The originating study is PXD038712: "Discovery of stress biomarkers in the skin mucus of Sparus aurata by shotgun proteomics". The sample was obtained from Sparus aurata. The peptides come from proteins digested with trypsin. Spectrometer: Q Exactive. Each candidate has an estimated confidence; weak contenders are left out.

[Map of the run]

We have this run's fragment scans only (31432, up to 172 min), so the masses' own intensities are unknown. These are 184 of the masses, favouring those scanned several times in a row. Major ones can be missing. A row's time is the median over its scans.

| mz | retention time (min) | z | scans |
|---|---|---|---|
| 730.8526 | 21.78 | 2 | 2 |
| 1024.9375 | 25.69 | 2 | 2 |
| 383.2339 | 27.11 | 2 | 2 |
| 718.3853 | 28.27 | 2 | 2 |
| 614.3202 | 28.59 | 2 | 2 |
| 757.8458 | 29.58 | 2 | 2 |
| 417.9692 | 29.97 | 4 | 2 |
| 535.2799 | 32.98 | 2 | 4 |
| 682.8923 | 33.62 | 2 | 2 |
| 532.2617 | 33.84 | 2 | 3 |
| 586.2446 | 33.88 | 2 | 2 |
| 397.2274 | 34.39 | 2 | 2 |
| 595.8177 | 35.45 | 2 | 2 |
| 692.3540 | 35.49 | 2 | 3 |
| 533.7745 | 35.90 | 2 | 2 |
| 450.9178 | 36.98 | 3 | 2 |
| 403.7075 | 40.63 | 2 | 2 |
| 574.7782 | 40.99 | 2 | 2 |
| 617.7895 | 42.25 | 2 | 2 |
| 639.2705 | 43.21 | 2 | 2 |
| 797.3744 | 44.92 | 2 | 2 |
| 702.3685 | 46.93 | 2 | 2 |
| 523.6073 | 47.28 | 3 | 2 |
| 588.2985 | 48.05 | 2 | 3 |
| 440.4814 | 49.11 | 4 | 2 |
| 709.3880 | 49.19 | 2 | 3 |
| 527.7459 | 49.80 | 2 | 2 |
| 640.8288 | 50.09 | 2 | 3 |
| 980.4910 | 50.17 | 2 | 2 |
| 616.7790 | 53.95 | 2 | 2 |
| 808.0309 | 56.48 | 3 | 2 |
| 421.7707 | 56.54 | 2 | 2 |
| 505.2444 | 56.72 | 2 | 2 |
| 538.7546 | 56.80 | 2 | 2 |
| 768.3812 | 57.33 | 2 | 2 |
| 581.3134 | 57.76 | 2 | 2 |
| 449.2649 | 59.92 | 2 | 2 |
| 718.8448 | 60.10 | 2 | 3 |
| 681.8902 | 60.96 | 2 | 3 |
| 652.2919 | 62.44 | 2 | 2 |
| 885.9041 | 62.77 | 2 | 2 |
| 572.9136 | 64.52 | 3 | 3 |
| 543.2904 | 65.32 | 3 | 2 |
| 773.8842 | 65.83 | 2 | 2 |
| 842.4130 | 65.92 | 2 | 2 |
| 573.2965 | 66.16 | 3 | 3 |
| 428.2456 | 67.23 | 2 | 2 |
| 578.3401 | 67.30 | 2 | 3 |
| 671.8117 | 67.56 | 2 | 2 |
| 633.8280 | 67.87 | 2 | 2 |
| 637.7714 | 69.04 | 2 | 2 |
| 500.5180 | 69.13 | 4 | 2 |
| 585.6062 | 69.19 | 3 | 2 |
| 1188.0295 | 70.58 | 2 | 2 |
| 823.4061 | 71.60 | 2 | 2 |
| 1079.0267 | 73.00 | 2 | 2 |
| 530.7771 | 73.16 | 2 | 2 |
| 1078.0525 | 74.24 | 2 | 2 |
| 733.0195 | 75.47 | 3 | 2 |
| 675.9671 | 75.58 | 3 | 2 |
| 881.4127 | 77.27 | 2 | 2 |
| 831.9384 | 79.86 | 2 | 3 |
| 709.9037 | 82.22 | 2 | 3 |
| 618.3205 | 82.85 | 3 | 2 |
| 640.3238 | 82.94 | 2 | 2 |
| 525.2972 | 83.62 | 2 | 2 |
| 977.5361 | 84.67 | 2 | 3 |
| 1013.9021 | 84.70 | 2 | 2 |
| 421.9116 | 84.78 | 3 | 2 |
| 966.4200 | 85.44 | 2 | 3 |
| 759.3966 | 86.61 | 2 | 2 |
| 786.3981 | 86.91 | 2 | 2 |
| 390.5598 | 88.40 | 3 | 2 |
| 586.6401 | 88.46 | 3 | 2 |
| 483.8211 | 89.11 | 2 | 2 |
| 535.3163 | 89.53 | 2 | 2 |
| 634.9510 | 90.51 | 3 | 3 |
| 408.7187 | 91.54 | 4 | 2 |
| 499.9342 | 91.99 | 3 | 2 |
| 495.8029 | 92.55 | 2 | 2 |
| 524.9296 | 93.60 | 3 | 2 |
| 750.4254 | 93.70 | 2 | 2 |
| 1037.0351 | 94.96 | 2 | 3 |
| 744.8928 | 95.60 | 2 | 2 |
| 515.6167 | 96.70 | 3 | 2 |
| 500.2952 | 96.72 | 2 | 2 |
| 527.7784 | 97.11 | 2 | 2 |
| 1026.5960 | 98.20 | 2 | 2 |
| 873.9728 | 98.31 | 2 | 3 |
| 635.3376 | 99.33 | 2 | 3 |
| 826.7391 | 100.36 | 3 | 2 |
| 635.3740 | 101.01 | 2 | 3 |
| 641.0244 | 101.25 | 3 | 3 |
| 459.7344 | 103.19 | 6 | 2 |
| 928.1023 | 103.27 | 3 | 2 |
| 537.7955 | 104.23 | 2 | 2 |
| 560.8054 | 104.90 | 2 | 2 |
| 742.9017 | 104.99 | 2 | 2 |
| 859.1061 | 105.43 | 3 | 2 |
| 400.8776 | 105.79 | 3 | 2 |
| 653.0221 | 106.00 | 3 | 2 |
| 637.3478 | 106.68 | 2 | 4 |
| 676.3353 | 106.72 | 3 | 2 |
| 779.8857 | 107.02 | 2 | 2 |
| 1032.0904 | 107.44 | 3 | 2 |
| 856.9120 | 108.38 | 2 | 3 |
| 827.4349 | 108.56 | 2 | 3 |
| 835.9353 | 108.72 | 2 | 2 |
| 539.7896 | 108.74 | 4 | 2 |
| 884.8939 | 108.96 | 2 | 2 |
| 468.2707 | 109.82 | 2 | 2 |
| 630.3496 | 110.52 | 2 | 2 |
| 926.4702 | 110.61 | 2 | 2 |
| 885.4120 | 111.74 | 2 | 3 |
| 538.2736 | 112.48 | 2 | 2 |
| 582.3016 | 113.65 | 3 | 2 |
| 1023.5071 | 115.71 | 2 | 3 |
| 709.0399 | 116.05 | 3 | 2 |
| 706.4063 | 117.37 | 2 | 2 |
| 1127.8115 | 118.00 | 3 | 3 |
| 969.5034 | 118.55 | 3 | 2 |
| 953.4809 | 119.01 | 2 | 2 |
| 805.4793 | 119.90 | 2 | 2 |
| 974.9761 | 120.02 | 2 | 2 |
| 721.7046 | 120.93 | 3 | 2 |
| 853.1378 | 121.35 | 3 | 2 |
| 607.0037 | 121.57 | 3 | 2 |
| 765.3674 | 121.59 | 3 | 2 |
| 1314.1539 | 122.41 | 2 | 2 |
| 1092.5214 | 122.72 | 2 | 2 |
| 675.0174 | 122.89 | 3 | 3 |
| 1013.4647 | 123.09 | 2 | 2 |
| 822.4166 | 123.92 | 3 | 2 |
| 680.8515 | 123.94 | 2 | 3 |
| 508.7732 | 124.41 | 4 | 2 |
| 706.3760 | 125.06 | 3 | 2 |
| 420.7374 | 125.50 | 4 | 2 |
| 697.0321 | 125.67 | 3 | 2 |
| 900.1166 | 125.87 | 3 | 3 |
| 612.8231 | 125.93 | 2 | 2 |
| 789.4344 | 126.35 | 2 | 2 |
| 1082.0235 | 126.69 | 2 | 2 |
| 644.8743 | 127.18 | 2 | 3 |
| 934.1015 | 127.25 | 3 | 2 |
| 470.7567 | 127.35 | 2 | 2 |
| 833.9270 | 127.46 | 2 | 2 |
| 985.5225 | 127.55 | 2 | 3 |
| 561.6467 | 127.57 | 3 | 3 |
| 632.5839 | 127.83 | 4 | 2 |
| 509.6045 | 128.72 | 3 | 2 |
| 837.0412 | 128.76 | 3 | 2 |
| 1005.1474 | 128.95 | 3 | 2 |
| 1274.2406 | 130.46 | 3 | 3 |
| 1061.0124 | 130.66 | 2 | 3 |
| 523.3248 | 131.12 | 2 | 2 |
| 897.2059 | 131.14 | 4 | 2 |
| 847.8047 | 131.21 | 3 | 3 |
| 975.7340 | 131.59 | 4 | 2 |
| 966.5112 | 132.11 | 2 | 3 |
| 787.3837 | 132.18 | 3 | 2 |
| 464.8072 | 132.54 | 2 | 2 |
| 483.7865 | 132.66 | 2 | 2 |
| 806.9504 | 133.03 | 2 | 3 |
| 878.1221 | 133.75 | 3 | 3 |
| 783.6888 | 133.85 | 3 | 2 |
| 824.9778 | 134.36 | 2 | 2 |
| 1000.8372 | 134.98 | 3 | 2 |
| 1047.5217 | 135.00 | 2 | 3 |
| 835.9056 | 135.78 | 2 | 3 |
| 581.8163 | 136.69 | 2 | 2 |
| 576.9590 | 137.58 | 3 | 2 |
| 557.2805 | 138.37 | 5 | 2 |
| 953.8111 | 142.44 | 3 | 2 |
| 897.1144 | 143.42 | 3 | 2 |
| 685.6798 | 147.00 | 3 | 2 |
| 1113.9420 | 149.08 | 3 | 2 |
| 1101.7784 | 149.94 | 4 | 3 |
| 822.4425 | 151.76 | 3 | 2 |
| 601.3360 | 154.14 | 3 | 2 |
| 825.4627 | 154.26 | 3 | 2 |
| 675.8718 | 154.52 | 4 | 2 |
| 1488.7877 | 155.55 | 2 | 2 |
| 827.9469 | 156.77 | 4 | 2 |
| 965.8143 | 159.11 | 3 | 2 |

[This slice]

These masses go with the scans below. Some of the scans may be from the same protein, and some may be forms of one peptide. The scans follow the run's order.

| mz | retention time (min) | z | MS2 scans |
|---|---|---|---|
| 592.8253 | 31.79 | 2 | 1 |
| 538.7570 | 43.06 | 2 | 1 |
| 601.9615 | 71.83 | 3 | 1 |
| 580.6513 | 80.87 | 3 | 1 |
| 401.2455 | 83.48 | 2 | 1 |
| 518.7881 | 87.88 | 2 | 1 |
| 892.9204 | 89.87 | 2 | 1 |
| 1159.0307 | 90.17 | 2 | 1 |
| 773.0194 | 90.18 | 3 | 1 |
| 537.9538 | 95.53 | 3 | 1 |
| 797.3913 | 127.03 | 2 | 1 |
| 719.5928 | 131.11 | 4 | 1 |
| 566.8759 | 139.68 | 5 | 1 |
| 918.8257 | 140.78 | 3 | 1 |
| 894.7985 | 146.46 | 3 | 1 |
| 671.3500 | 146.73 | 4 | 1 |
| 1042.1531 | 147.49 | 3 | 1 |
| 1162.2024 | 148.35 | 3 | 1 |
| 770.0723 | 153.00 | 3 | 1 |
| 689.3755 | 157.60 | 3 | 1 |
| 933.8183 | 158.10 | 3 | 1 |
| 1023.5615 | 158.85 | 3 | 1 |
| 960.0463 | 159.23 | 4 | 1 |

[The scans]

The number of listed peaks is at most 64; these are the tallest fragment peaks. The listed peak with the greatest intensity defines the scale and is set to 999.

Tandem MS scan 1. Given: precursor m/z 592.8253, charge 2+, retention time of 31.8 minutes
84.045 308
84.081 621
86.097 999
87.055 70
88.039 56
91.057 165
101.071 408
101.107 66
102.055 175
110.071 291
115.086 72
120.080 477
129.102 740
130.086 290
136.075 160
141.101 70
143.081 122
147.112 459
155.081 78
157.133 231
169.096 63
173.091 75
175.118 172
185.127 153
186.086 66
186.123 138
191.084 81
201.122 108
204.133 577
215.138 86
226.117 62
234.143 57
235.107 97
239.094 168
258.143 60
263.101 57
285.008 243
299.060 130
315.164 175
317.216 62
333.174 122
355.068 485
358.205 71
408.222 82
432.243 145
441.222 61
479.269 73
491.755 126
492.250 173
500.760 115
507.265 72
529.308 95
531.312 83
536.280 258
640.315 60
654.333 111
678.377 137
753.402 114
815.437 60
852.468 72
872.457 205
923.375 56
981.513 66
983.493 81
Ions assigned: 84.045 immonium E-18; 84.081 immonium K-17; 86.097 immonium L/I; 101.071 immonium Q; 101.107 immonium K; 102.055 immonium E; 110.071 immonium H; 120.080 immonium F; 129.102 y1-18; 130.086 y1-17; 147.112 y1; 157.133 a2; 185.127 b2; 186.086 QG internal; 186.123 y2-18; 204.133 y2; 315.164 y3-18; 333.174 y3; 408.222 y7^2+; 432.243 y4; 441.222 GHFV internal; 479.269 a5; 491.755 y9-18^2+; 492.250 y9-17^2+; 500.760 y9^2+; 507.265 b5; 531.312 y5; 536.280 y10^2+; 654.333 b6; 678.377 y6; 753.402 b7; 815.437 y7; 852.468 b8; 872.457 y8; 981.513 b9; 983.493 y9-17
ID: IAQGHFVVEGK - very strong, 99%

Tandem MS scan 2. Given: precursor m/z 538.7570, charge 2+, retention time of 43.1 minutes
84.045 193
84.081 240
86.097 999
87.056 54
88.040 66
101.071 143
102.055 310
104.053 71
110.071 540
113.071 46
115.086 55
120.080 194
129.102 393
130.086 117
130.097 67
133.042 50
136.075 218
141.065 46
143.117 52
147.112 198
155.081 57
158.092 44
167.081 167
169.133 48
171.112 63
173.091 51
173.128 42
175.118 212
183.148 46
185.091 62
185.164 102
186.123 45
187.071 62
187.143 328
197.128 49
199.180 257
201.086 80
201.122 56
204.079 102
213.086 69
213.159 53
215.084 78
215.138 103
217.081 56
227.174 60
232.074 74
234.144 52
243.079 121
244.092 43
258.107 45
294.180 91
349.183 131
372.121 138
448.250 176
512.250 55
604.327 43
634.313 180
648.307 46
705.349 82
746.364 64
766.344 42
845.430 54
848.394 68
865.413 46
Ions assigned: 84.045 immonium E-18; 86.097 immonium L/I; 102.055 immonium E; 133.042 a1; 158.092 y1-17; 175.118 y1; 204.079 a2; 232.074 b2; 746.364 y6; 845.430 y7
ID: C(+57.02)AVEEALER - very weak, 35%; else other - moderate, 65%

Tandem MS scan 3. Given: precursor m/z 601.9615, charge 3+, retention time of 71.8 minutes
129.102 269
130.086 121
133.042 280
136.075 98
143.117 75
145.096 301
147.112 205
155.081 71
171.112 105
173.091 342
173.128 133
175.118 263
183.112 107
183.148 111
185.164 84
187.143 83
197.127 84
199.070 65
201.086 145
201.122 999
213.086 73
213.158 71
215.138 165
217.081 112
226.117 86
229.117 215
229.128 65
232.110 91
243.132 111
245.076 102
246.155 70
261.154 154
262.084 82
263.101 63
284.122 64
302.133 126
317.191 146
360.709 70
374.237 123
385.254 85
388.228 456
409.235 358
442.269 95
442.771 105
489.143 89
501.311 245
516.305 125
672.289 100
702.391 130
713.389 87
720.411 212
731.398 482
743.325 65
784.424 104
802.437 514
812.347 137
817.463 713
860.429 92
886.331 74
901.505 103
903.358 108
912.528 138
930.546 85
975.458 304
Ions assigned: 133.042 immonium C(cam); 173.128 a2; 175.118 y1; 183.112 b2-18; 201.122 b2; 229.128 y2-17; 246.155 y2; 284.122 AET-18 internal; 302.133 AET internal; 317.191 y3; 388.228 y4; 501.311 y5; 672.289 b6; 713.389 y7-18; 731.398 y7; 743.325 b7; 784.424 y8-18; 802.437 y8; 886.331 b8-17; 901.505 y9; 903.358 b8
ID: VTQNNDAC(+57.02)VAETLAAAR - very strong, 99%

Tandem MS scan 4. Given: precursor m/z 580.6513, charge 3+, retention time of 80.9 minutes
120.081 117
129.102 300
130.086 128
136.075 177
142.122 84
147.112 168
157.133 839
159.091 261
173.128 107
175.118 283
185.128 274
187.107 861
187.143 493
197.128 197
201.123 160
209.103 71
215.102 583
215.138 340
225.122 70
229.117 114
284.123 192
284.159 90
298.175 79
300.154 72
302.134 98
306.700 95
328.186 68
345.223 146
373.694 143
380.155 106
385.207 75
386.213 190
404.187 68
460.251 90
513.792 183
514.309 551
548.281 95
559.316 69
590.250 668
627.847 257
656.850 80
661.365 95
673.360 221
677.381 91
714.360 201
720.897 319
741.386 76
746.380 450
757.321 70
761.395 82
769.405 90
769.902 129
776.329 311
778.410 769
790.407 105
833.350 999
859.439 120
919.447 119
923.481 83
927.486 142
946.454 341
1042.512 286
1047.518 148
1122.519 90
Ions assigned: 129.102 y1-18; 130.086 y1-17; 147.112 y1; 157.133 a2; 185.128 b2; 284.123 DSV-18 internal; 300.154 b3; 302.134 DSV internal; 328.186 VLD internal; 513.792 y8^2+; 514.309 y4; 627.847 y10^2+; 677.381 y11^2+; 714.360 b7; 720.897 y12^2+; 769.405 y13-18^2+; 769.902 y13-17^2+; 778.410 y13^2+
ID: ALDSVLDQLRDPNRK - very strong, 99%

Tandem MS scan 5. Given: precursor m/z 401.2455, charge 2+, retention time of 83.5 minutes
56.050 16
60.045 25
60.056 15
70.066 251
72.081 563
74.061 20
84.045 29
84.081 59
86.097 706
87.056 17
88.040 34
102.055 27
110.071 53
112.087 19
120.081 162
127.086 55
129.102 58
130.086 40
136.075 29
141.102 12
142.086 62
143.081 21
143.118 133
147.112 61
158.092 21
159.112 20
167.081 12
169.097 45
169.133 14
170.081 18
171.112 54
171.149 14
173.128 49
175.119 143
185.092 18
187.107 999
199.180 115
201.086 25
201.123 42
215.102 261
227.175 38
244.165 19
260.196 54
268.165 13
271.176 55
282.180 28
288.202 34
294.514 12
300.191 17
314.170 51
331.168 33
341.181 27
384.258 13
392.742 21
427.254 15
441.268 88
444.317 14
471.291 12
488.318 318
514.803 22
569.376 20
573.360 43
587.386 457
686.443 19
Ions assigned: 60.045 immonium S; 72.081 immonium V; 86.097 immonium L/I; 88.040 a1; 112.087 immonium R-17; 158.092 y1-17; 173.128 SL-28 internal; 175.119 y1; 187.107 a2; 199.180 LL-28 internal; 201.123 SL internal; 215.102 b2; 227.175 LL internal; 271.176 y2-17; 282.180 VSL-18 internal; 288.202 y2; 300.191 VSL internal; 314.170 b3; 384.258 y3-17; 471.291 y4-17; 488.318 y4; 569.376 y5-18; 587.386 y5
ID: DVVSLLR - very strong, 98%

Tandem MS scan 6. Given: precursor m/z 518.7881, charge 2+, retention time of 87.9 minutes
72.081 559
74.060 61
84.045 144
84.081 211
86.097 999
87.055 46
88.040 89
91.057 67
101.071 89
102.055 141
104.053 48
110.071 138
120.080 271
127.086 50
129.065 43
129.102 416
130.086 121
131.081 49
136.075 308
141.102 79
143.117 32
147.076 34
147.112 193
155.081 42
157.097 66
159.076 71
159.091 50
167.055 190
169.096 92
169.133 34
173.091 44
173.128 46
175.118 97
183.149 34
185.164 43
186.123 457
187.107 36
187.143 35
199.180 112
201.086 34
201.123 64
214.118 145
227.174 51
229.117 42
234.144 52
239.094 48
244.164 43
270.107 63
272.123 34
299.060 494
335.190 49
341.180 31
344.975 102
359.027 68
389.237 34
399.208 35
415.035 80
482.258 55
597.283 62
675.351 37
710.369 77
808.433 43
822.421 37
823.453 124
Ions assigned: 72.081 immonium V; 74.060 immonium T; 84.081 immonium K-17; 86.097 immonium L/I; 87.055 a1; 88.040 immonium D; 120.080 immonium F; 129.102 y1-18; 130.086 y1-17; 147.112 y1; 186.123 a2; 199.180 LI-28 internal; 201.123 ID-28 internal; 214.118 b2; 227.174 LI internal; 229.117 ID internal; 234.144 y2; 335.190 y3; 482.258 y4; 597.283 y5; 710.369 y6; 823.453 y7
ID: NVLIDFTSK - very strong, 99%

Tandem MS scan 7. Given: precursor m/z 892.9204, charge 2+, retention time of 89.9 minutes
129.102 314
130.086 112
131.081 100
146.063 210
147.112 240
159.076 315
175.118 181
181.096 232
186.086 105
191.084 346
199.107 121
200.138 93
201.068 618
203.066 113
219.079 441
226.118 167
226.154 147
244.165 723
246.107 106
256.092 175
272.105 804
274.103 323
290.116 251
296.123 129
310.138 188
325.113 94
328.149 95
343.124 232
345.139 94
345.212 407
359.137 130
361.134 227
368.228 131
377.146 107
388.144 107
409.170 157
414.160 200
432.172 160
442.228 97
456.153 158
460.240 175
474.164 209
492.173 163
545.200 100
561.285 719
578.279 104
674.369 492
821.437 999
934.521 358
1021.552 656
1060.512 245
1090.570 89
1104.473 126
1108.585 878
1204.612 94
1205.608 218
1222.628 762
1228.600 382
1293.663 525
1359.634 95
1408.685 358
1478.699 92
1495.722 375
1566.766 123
Ions assigned: 129.102 y1-18; 130.086 y1-17; 131.081 SA-28 internal; 147.112 y1; 159.076 SA internal; 181.096 TP-18 internal; 186.086 AN internal; 191.084 a2; 199.107 TP internal; 201.068 b2-18; 203.066 SD internal; 219.079 b2; 226.154 y2-18; 244.165 y2; 246.107 SAS internal; 256.092 ASD-18 internal; 272.105 b3-18; 274.103 ASD internal; 290.116 b3; 345.139 ASDA internal; 345.212 y3; 359.137 b4-18; 361.134 SASD internal; 377.146 b4; 388.144 SDAN internal; 442.228 y4-18; 460.240 y4; 474.164 b5-18; 492.173 b5; 545.200 b6-18; 561.285 y5; 674.369 y6; 821.437 y7; 934.521 y8; 1021.552 y9; 1090.570 y10-18; 1108.585 y10; 1204.612 y11-18; 1205.608 y11-17; 1222.628 y11; 1293.663 y12; 1408.685 y13; 1478.699 y14-17; 1495.722 y14; 1566.766 y15
ID: MSASDANSSIFLTDTPK - very strong, 99%

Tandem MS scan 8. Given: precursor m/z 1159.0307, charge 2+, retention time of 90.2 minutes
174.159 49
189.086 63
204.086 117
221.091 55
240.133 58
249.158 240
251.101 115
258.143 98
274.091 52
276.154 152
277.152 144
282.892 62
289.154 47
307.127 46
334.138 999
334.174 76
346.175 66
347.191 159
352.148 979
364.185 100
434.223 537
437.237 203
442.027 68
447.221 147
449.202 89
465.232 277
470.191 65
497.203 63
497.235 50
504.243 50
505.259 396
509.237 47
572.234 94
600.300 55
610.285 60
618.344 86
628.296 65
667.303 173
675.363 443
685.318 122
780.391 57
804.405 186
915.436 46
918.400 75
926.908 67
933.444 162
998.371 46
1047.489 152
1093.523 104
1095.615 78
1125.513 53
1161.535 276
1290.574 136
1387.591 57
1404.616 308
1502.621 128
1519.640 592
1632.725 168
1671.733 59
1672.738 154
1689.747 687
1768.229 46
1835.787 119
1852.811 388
Ions assigned: 189.086 b2; 221.091 YG internal; 249.158 YI-28 internal; 251.101 SY internal; 258.143 y2-18; 276.154 y2; 277.152 YI internal; 334.138 b3-18; 334.174 IYG internal; 346.175 SYI-18 internal; 347.191 y3; 352.148 b3; 364.185 SYI internal; 434.223 y4; 437.237 a4; 447.221 b4-18; 449.202 YGID internal; 465.232 b4; 497.235 YIYG internal; 505.259 y5; 600.300 a5; 610.285 b5-18; 618.344 y6; 628.296 b5; 667.303 b6-18; 675.363 y7; 685.318 b6; 780.391 b7-18; 804.405 y8; 915.436 y9-18; 918.400 y17-17^2+; 926.908 y17^2+; 933.444 y9; 1047.489 y10; 1161.535 y11; 1290.574 y12; 1387.591 y13-17; 1404.616 y13; 1502.621 y14-17; 1519.640 y14; 1632.725 y15; 1671.733 y16-18; 1689.747 y16; 1835.787 y17-17; 1852.811 y17
ID: TSYIYGIDNENNEEGLASAEK - very strong, 99%

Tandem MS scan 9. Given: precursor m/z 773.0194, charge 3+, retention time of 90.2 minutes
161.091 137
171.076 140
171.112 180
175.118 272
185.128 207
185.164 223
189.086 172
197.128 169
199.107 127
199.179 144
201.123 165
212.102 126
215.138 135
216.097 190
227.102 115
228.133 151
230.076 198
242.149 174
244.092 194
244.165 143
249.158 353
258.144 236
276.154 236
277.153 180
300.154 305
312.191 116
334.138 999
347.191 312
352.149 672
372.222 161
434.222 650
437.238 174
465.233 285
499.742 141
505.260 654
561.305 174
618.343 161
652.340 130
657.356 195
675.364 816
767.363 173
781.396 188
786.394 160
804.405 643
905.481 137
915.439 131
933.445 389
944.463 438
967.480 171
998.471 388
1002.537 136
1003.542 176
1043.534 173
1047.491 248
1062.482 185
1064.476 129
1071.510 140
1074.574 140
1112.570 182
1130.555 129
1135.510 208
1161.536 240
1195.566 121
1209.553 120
The same neutral mass as scan 8, in a different charge state and at about the same time. Recurring here: scan 8's y4, y5, y6, y7, y8, y9, y10 and y11.
Ions assigned: 161.091 a2; 171.076 b2-18; 171.112 GI internal; 185.128 LA internal; 189.086 b2; 216.097 NE-28 internal; 230.076 DN internal; 242.149 GLA internal; 244.092 NE internal; 249.158 YI-28 internal; 258.144 y2-18; 276.154 y2; 277.153 YI internal; 300.154 EGL internal; 334.138 b3-18; 347.191 y3; 352.149 b3; 434.222 y4; 437.238 a4; 465.233 b4; 505.260 y5; 618.343 y6; 657.356 y7-18; 675.364 y7; 786.394 y8-18; 804.405 y8; 915.439 y9-18; 933.445 y9; 1047.491 y10; 1161.536 y11
ID: TSYIYGIDNENNEEGLASAEK - very strong, 99%

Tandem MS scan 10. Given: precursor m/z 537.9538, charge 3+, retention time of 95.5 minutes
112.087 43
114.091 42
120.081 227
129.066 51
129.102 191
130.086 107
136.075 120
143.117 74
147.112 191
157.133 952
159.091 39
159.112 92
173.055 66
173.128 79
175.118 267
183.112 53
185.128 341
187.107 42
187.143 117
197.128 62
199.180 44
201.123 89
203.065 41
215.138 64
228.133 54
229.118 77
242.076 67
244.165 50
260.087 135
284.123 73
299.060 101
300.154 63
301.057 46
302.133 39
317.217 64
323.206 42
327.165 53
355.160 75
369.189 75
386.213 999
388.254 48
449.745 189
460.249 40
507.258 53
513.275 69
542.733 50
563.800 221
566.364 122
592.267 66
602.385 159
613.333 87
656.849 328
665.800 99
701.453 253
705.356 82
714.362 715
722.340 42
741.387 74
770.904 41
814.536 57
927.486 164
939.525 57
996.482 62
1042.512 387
Relative to scan 4, the neutral mass is about 128.09 Da lighter. Recurring here: that scan's b2, b3 and b7. Shifted by that mass, divided by the ion's charge: scan 4's y4 to 386.213 (y3 here), y8^2+ to 449.745 (y7^2+ here), y10^2+ to 563.800 (y9^2+ here), y11^2+ to 613.333 (y10^2+ here), y12^2+ to 656.849 (y11^2+ here).
Ions assigned: 112.087 immonium R-17; 157.133 a2; 159.112 SV-28 internal; 175.118 y1; 185.128 b2; 187.107 SV internal; 201.123 LD-28 internal; 203.065 DS internal; 229.118 LD internal; 284.123 DSV-18 internal; 300.154 b3; 302.133 DSV internal; 369.189 y3-17; 386.213 y3; 449.745 y7^2+; 507.258 y8^2+; 513.275 DQLR internal; 563.800 y9^2+; 613.333 y10^2+; 656.849 y11^2+; 705.356 y12-18^2+; 714.362 b7; 770.904 y13^2+; 996.482 y8-17
ID: ALDSVLDQLRDPNR - very strong, 99%

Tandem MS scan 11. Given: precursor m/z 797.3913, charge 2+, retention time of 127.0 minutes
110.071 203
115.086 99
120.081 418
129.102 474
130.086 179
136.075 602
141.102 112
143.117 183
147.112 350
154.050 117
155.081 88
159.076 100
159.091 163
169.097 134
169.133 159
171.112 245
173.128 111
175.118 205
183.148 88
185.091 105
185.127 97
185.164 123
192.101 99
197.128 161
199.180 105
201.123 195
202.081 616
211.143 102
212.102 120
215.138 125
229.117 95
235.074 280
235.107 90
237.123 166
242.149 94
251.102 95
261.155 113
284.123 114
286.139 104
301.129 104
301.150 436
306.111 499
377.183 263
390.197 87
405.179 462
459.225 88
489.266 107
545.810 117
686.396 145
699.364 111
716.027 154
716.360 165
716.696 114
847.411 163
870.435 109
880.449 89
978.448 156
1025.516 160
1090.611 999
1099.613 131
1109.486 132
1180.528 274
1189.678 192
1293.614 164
Ions assigned: 129.102 y1-18; 130.086 y1-17; 147.112 y1; 202.081 b2; 261.155 y3; 284.123 b3-17; 286.139 VEG internal; 301.150 b3; 390.197 y4; 489.266 y5; 847.411 y8; 978.448 y9; 1109.486 y10; 1180.528 y11; 1293.614 y12
ID: SNVIAMMTQEVEGGK - strong, 90%
Looks chimeric with: SM(+15.99)AVVPPISLSTTFK (2+), giving 235.074 b2; 306.111 b3; 405.179 b4; 1090.611 y10; 1189.678 y11

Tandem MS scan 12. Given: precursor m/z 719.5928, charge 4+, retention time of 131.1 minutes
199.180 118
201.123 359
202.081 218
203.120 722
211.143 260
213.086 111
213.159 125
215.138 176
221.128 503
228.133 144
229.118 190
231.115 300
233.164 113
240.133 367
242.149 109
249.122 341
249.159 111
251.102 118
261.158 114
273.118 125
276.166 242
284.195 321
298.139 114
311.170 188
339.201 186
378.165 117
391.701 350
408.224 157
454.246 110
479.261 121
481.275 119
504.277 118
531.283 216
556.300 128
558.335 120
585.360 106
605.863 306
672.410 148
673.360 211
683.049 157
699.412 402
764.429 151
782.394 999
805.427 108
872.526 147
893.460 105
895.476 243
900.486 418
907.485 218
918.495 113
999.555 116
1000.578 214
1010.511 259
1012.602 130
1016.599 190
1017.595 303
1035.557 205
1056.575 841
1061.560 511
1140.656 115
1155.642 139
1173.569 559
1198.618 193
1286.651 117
Ions assigned: 203.120 a2; 229.118 y5^3+; 231.115 b2; 391.701 y6^2+; 556.300 y4; 782.394 y6; 895.476 y7; 1010.511 y8; 1173.569 y9; 1286.651 y10
ID: VMADGEQKVEMENQIYDIPEHLMR - strong, 90%

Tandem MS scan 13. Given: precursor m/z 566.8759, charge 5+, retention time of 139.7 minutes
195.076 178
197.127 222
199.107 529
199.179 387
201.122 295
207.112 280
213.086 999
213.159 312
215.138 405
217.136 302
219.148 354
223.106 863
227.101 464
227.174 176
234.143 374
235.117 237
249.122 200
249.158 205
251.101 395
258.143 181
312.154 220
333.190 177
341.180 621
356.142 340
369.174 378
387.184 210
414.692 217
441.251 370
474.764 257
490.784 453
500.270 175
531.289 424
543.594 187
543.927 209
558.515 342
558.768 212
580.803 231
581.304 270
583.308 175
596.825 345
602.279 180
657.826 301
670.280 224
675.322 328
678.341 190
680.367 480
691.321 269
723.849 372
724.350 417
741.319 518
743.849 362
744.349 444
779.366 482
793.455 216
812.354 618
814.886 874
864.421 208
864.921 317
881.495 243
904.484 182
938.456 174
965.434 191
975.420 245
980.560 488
Ions assigned: 213.086 b2-18; 258.143 TGV internal; 333.190 y2; 356.142 PEE internal; 369.174 b4-18; 387.184 b4; 414.692 y6^2+; 500.270 b5; 531.289 y4; 543.594 y14^3+; 543.927 y14^3+ isotope; 583.308 b6-18; 602.279 PEEFV internal; 657.826 y10^2+; 691.321 y5; 743.849 y12^2+; 744.349 y12^2+ isotope; 779.366 y13^2+; 814.886 y14^2+; 864.421 y15^2+; 864.921 y15^2+ isotope; 965.434 y7
ID: ETGVITPEEFVAAGDHLVHHC(+57.02)PTWK - very strong, 99%

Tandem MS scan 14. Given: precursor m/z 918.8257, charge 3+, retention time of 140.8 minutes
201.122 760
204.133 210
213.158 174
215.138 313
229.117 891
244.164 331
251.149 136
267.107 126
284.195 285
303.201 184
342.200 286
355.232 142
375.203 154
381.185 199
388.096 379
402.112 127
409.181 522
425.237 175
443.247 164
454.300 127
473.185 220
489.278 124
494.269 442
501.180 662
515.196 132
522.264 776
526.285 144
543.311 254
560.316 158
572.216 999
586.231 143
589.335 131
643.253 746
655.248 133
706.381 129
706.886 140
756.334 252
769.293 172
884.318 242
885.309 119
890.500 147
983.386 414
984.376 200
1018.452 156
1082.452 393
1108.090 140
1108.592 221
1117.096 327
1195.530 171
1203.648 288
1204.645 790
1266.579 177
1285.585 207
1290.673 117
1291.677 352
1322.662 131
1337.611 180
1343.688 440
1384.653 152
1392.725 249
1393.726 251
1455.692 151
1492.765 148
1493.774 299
Ions assigned: 204.133 y2; 303.201 y3; 381.185 a4; 409.181 b4; 443.247 y8-17^2+; 489.278 y4; 494.269 a5; 522.264 b5; 560.316 y5; 706.381 b14^2+; 706.886 b14^2+ isotope; 1108.090 y22-18^2+; 1108.592 y22-17^2+; 1117.096 y22^2+; 1343.688 y13
ID: AAEHLPALAVLSHTPDGATQTIAWVGK - strong, 90%

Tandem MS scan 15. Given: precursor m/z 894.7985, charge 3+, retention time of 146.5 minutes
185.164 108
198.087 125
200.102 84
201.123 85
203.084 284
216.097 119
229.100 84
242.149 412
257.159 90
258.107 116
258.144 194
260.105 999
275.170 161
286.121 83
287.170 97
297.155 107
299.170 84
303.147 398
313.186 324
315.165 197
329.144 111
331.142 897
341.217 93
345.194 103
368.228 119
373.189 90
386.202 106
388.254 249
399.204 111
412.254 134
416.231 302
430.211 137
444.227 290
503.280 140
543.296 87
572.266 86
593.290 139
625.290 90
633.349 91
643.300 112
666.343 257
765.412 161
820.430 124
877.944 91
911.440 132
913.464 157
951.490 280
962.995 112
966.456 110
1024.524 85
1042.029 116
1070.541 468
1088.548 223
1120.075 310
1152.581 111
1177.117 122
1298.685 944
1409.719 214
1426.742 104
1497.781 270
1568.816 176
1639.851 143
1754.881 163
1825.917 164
Ions assigned: 198.087 GSA-18 internal; 200.102 AQ internal; 203.084 b2; 216.097 GSA internal; 242.149 LQ internal; 257.159 y2-18; 258.107 ADA internal; 258.144 y2-17; 260.105 b3; 275.170 y2; 297.155 AQP internal; 303.147 a4; 315.165 VGSA internal; 329.144 ADAA internal; 331.142 b4; 341.217 GAIV internal; 373.189 MGAI internal; 388.254 y3; 416.231 a5; 444.227 b5; 503.280 y4; 543.296 b6; 633.349 PLHWV internal; 666.343 y5; 765.412 y6; 820.430 y14^2+; 877.944 y15^2+; 913.464 y16^2+; 951.490 y7; 962.995 y17^2+; 1042.029 y19^2+; 1070.541 y20^2+; 1088.548 y8; 1120.075 y21^2+; 1298.685 y10; 1409.719 y11-17; 1426.742 y11; 1497.781 y12; 1568.816 y13; 1639.851 y14; 1754.881 y15; 1825.917 y16
ID: AMGAIVGSAVADAAAQPLHWVYDLQK - very strong, 99%

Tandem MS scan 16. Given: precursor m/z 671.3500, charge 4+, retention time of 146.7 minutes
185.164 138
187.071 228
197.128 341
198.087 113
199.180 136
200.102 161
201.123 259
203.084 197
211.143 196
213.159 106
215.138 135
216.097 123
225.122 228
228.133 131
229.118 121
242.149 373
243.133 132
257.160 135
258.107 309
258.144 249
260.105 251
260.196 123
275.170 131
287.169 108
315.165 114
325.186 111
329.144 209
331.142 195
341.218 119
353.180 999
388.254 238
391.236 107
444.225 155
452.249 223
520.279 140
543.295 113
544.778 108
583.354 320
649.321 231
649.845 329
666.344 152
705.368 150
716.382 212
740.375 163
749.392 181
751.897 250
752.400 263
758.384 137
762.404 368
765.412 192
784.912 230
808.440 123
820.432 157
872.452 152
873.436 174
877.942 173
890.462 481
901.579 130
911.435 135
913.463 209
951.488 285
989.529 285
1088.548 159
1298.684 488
The same neutral mass as scan 15, at another charge and at about the same time. The peaks in common include that scan's y5, y6, y7, y8, y10, y14^2+, y15^2+ and y16^2+.
Ions assigned: 198.087 GSA-18 internal; 203.084 b2; 216.097 GSA internal; 242.149 GAI internal; 257.160 y2-18; 258.107 ADA internal; 258.144 y2-17; 260.105 b3; 275.170 y2; 315.165 VGSA internal; 329.144 ADAA internal; 331.142 b4; 341.218 GAIV internal; 388.254 y3; 444.225 b5; 543.295 b6; 544.778 y8^2+; 649.321 y5-17; 649.845 y10^2+; 666.344 y5; 705.368 y11-17^2+; 740.375 b9-18; 749.392 y12^2+; 758.384 b9; 765.412 y6; 784.912 y13^2+; 820.432 y14^2+; 877.942 y15^2+; 913.463 y16^2+; 951.488 y7; 1088.548 y8; 1298.684 y10
ID: AMGAIVGSAVADAAAQPLHWVYDLQK - very strong, 99%

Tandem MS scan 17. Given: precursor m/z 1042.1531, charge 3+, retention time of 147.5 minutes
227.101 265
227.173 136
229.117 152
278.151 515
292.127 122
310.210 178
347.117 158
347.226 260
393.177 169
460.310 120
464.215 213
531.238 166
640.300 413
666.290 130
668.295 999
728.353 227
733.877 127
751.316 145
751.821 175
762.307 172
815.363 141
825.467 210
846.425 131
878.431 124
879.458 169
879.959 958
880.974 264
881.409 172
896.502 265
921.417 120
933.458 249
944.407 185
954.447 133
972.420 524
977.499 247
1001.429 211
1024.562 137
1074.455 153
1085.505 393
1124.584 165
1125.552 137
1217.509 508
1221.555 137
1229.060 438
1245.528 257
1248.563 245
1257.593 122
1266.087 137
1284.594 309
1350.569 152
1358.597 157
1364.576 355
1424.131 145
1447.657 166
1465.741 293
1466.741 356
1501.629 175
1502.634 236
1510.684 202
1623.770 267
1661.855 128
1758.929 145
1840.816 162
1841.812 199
Ions assigned: 227.101 PE internal; 229.117 DL internal; 278.151 y2; 310.210 PLV internal; 347.117 b4; 393.177 y3; 464.215 y4; 531.238 b6; 640.300 a7; 666.290 y6; 668.295 b7; 751.316 y13^2+; 751.821 y13^2+ isotope; 878.431 b9; 954.447 b17^2+; 977.499 b10; 1001.429 y9; 1074.455 y18^2+; 1217.509 y11; 1229.060 y21^2+; 1284.594 b12; 1364.576 y12; 1424.131 b26^2+; 1501.629 y13; 1502.634 y13 isotope; 1510.684 b14; 1623.770 b15; 1840.816 y16; 1841.812 y16 isotope
ID: SSGDLAHPLVFC(+57.02)PELHFSEFTSAMADMK - strong, 90%

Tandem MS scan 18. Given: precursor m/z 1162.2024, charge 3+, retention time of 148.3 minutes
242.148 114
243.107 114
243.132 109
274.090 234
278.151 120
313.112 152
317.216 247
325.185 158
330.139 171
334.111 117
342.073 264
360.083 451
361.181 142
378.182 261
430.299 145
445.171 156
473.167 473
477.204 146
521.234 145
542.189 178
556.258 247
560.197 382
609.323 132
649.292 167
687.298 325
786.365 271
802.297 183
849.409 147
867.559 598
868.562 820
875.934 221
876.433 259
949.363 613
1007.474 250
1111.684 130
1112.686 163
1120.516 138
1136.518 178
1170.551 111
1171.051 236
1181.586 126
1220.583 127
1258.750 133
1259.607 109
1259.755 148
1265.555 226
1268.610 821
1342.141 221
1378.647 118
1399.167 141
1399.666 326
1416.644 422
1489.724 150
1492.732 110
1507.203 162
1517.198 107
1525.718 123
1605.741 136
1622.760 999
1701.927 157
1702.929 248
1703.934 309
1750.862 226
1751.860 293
Ions assigned: 242.148 LQ internal; 243.107 QN internal; 243.132 EL internal; 278.151 y2; 330.139 SQN internal; 342.073 b3-18; 360.083 b3; 445.171 a4; 473.167 b4; 477.204 SQNF internal; 521.234 y4; 542.189 b5-18; 556.258 PVTEE internal; 560.197 b5; 649.292 y5; 687.298 PVTEEM internal; 802.297 b7; 849.409 y7; 875.934 y15^2+; 876.433 y15^2+ isotope; 949.363 b8; 1007.474 y9; 1136.518 y10; 1170.551 y20^2+; 1171.051 y20^2+ isotope; 1259.607 y22-18^2+; 1265.555 y11; 1268.610 y22^2+; 1342.141 y23^2+; 1378.647 y12; 1399.167 y24^2+; 1399.666 y24^2+ isotope; 1525.718 y13; 1605.741 y14-17; 1622.760 y14; 1750.862 y15; 1751.860 y15 isotope
ID: C(+39.99)SELSQNFPVTEEMVKPFLEEGTSLQNEMK - moderate, 70%; else other - very weak, 30%

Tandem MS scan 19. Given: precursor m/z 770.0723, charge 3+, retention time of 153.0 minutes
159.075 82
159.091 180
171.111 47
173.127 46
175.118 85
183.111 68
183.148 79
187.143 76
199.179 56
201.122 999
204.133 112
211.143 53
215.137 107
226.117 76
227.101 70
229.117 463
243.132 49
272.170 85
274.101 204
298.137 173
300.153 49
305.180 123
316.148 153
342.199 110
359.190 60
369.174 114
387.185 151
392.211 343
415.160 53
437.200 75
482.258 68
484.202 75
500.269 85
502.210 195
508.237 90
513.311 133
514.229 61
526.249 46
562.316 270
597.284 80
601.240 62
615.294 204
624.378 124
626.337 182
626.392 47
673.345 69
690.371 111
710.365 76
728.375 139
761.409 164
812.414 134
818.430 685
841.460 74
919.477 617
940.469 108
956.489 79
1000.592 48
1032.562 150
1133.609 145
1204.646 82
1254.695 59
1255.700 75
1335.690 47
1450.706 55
Ions assigned: 159.075 SA internal; 171.111 GI internal; 187.143 TL-28 internal; 201.122 a2; 204.133 y2; 215.137 TL internal; 229.117 b2; 274.101 SAD internal; 298.137 b3-18; 300.153 ADI internal; 305.180 y3; 316.148 b3; 342.199 DII internal; 359.190 a4; 369.174 b4-18; 387.185 b4; 392.211 y4; 484.202 b5-18; 502.210 b5; 562.316 y6; 597.284 b6-18; 615.294 b6; 673.345 y7-17; 690.371 y7; 710.365 b7-18; 728.375 b7; 761.409 y8; 818.430 y9; 841.460 b8; 919.477 y10; 956.489 b9; 1032.562 y11; 1133.609 y12; 1204.646 y13
ID: DLSADIILDM(+15.99)ATLTGAQGISTGK selected as M+1 - strong, 90%

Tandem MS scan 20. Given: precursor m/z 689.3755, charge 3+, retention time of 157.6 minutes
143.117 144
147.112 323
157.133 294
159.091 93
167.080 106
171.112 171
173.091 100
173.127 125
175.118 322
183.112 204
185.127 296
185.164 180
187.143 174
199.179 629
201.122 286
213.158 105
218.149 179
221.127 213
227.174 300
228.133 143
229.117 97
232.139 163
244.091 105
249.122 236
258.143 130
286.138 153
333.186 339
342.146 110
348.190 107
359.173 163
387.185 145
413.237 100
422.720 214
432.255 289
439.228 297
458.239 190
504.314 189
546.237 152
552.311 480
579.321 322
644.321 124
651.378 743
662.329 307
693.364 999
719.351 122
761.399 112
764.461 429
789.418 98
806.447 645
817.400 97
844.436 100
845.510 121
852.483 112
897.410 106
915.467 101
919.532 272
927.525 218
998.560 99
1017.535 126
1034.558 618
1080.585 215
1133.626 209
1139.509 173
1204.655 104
Ions assigned: 175.118 y1; 232.139 y2; 258.143 VTG internal; 286.138 AVD internal; 333.186 y3; 342.146 b3-17; 348.190 FVT internal; 359.173 b3; 387.185 TAVD internal; 432.255 y4; 546.237 b5-17; 579.321 y5; 644.321 b6-18; 662.329 b6; 693.364 y6; 761.399 b7; 789.418 y7-17; 806.447 y7; 844.436 b8-18; 915.467 b9-18; 919.532 y8; 1017.535 y9-17; 1034.558 y9; 1133.626 y10; 1204.655 y11
ID: QMVFGVVTAVDLLNFVTGR - very strong, 99%

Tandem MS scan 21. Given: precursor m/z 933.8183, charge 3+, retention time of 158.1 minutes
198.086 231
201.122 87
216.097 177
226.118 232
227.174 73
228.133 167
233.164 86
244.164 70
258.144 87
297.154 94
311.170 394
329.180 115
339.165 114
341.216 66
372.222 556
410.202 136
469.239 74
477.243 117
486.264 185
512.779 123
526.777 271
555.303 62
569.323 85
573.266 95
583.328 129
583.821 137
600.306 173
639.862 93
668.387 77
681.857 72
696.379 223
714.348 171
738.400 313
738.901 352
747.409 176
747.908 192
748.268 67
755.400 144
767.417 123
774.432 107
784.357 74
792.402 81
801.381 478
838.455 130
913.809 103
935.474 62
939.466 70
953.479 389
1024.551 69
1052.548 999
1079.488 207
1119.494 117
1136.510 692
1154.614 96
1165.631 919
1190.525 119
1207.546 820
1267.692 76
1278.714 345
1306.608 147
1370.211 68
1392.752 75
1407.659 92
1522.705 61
Ions assigned: 198.086 NT-18 internal; 201.122 TV internal; 216.097 NT internal; 226.118 PQ internal; 227.174 IL internal; 228.133 LN internal; 233.164 a2; 258.144 y2-17; 311.170 LNT-18 internal; 329.180 LNT internal; 341.216 ILN internal; 372.222 y3; 469.239 y4-17; 477.243 b9^2+; 486.264 y4; 526.777 b10^2+; 600.306 y5; 639.862 b12^2+; 668.387 a6; 696.379 b6; 714.348 y6; 738.400 b14-18^2+; 738.901 b14-18^2+ isotope; 747.409 b14^2+; 747.908 b14^2+ isotope; 767.417 b7; 784.357 y7-17; 801.381 y7; 838.455 b8; 935.474 b9-18; 953.479 b9; 1024.551 a10; 1052.548 b10; 1079.488 y9; 1136.510 y10; 1165.631 b11; 1190.525 y11-17; 1207.546 y11; 1278.714 b12; 1306.608 y12; 1392.752 b13; 1407.659 y13
ID: LFGQHIAADVILNTVAGFMSNNNPQK - very strong, 99%

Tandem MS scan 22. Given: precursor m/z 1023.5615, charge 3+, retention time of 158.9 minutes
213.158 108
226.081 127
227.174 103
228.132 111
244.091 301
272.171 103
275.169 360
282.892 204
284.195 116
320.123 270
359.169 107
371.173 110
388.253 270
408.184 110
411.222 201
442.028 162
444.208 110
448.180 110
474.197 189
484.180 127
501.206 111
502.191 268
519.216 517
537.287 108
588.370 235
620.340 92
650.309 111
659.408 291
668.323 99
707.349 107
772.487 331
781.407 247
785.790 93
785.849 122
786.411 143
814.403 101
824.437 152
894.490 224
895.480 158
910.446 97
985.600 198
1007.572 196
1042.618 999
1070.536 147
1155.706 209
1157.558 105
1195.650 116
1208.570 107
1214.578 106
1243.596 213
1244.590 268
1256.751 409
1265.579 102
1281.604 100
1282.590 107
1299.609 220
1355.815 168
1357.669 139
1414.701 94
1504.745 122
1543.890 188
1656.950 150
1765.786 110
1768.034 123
Ions assigned: 213.158 VL internal; 227.174 LI internal; 244.091 DQ internal; 275.169 y3; 284.195 GLI internal; 320.123 b3; 388.253 y4; 411.222 PVVD internal; 448.180 b4; 501.206 b5-18; 502.191 b5-17; 519.216 b5; 588.370 y6; 659.408 y7; 772.487 y8; 786.411 a8; 814.403 b8; 985.600 y10; 1042.618 y11; 1155.706 y12; 1256.751 y13; 1281.604 b13-18; 1282.590 b13-17; 1299.609 b13; 1355.815 y14; 1543.890 y16; 1656.950 y17
ID: GFDQAPVVDEAGLILGMVTLGNVLASILAGK - very strong, 99%

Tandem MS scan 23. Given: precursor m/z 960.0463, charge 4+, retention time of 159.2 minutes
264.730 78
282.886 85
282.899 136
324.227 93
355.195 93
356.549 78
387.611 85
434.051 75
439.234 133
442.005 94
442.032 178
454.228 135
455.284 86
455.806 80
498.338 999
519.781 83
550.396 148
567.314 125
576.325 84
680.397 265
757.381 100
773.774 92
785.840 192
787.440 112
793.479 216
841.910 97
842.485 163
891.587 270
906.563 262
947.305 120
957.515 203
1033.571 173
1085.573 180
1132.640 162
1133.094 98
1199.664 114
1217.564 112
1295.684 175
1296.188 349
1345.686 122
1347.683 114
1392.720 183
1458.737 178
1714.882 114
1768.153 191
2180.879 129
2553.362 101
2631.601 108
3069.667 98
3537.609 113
Ions assigned: 324.227 PII internal; 439.234 IPPM internal; 454.228 b4; 455.284 ILLD internal; 498.338 y4; 550.396 PIILI internal; 567.314 b5; 680.397 b6; 793.479 b7; 842.485 y7; 906.563 b8; 957.515 y8; 1085.573 y9; 1295.684 y23^2+; 1296.188 y23^2+ isotope; 1458.737 y12
ID: DQPIILILLDIPPMLPVLEGVVMELQDC(+57.02)ALPLLR - strong, 90%

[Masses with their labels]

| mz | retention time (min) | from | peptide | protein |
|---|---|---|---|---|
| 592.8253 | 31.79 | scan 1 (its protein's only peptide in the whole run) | IAQGHFVVEGK | GALM (rests on one peptide) |
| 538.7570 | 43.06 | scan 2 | C(+57.02)AVEEALER (only a guess) | PTPN13, if the peptide is right |
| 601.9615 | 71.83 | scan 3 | VTQNNDAC(+57.02)VAETLAAAR | selenoj |
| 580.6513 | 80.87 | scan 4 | ALDSVLDQLRDPNRK | selenoj |
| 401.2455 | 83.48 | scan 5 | DVVSLLR | hk2 |
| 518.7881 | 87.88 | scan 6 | NVLIDFTSK | hk2 |
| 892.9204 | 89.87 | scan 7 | MSASDANSSIFLTDTPK | WARS1 |
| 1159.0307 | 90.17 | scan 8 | TSYIYGIDNENNEEGLASAEK | hk2 |
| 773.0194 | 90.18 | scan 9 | TSYIYGIDNENNEEGLASAEK | hk2 |
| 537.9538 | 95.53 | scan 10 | ALDSVLDQLRDPNR | selenoj |
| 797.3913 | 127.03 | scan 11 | SNVIAMMTQEVEGGK | PTPN13 |
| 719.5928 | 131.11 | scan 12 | VMADGEQKVEMENQIYDIPEHLMR | hk2 |
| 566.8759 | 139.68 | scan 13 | ETGVITPEEFVAAGDHLVHHC(+57.02)PTWK | ATG3 |
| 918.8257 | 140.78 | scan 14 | AAEHLPALAVLSHTPDGATQTIAWVGK | NPEPL1 |
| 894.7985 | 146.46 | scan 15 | AMGAIVGSAVADAAAQPLHWVYDLQK | selenoj |
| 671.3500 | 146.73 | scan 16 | AMGAIVGSAVADAAAQPLHWVYDLQK | selenoj |
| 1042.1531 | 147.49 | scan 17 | SSGDLAHPLVFC(+57.02)PELHFSEFTSAMADMK | NPEPL1 |
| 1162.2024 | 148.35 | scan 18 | C(+39.99)SELSQNFPVTEEMVKPFLEEGTSLQNEMK (uncertain) | Si:dkey-17e16.9 (A0A671WXM6), if the peptide is right |
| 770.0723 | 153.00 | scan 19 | DLSADIILDM(+15.99)ATLTGAQGISTGK selected as M+1 | NPEPL1 |
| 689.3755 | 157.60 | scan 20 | QMVFGVVTAVDLLNFVTGR | CBS |
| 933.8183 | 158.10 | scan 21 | LFGQHIAADVILNTVAGFMSNNNPQK | Torsin family 1 (A0A671WC10) |
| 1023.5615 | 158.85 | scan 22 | GFDQAPVVDEAGLILGMVTLGNVLASILAGK | CBS |
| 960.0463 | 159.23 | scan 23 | DQPIILILLDIPPMLPVLEGVVMELQDC(+57.02)ALPLLR | MDH1 |

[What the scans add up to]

- Scans 3, 4, 10, 15 and 16: 4 peptides of Selenoprotein J (selenoj, A0A671Y2R8). These scans cover residues 9-34, 182-198 and 212-226 of its 318 residues.
- Scans 5, 6, 8, 9 and 12: 4 peptides of Hexokinase-2 (hk2, A0A671Y8X4). These scans cover residues 97-120, 184-190, 336-356 and 758-766 of its 920 residues.
- Scans 14, 17 and 19: 3 peptides of Aminopeptidase like 1 (NPEPL1, A0A671YI76). These scans cover residues 234-260, 359-381 and 403-430 of its 523 residues.
- Scans 20 and 22: 2 peptides of Cystathionine beta-synthase (CBS, A0A671XCX4). These scans cover residues 466-496 and 564-582 of its 597 residues.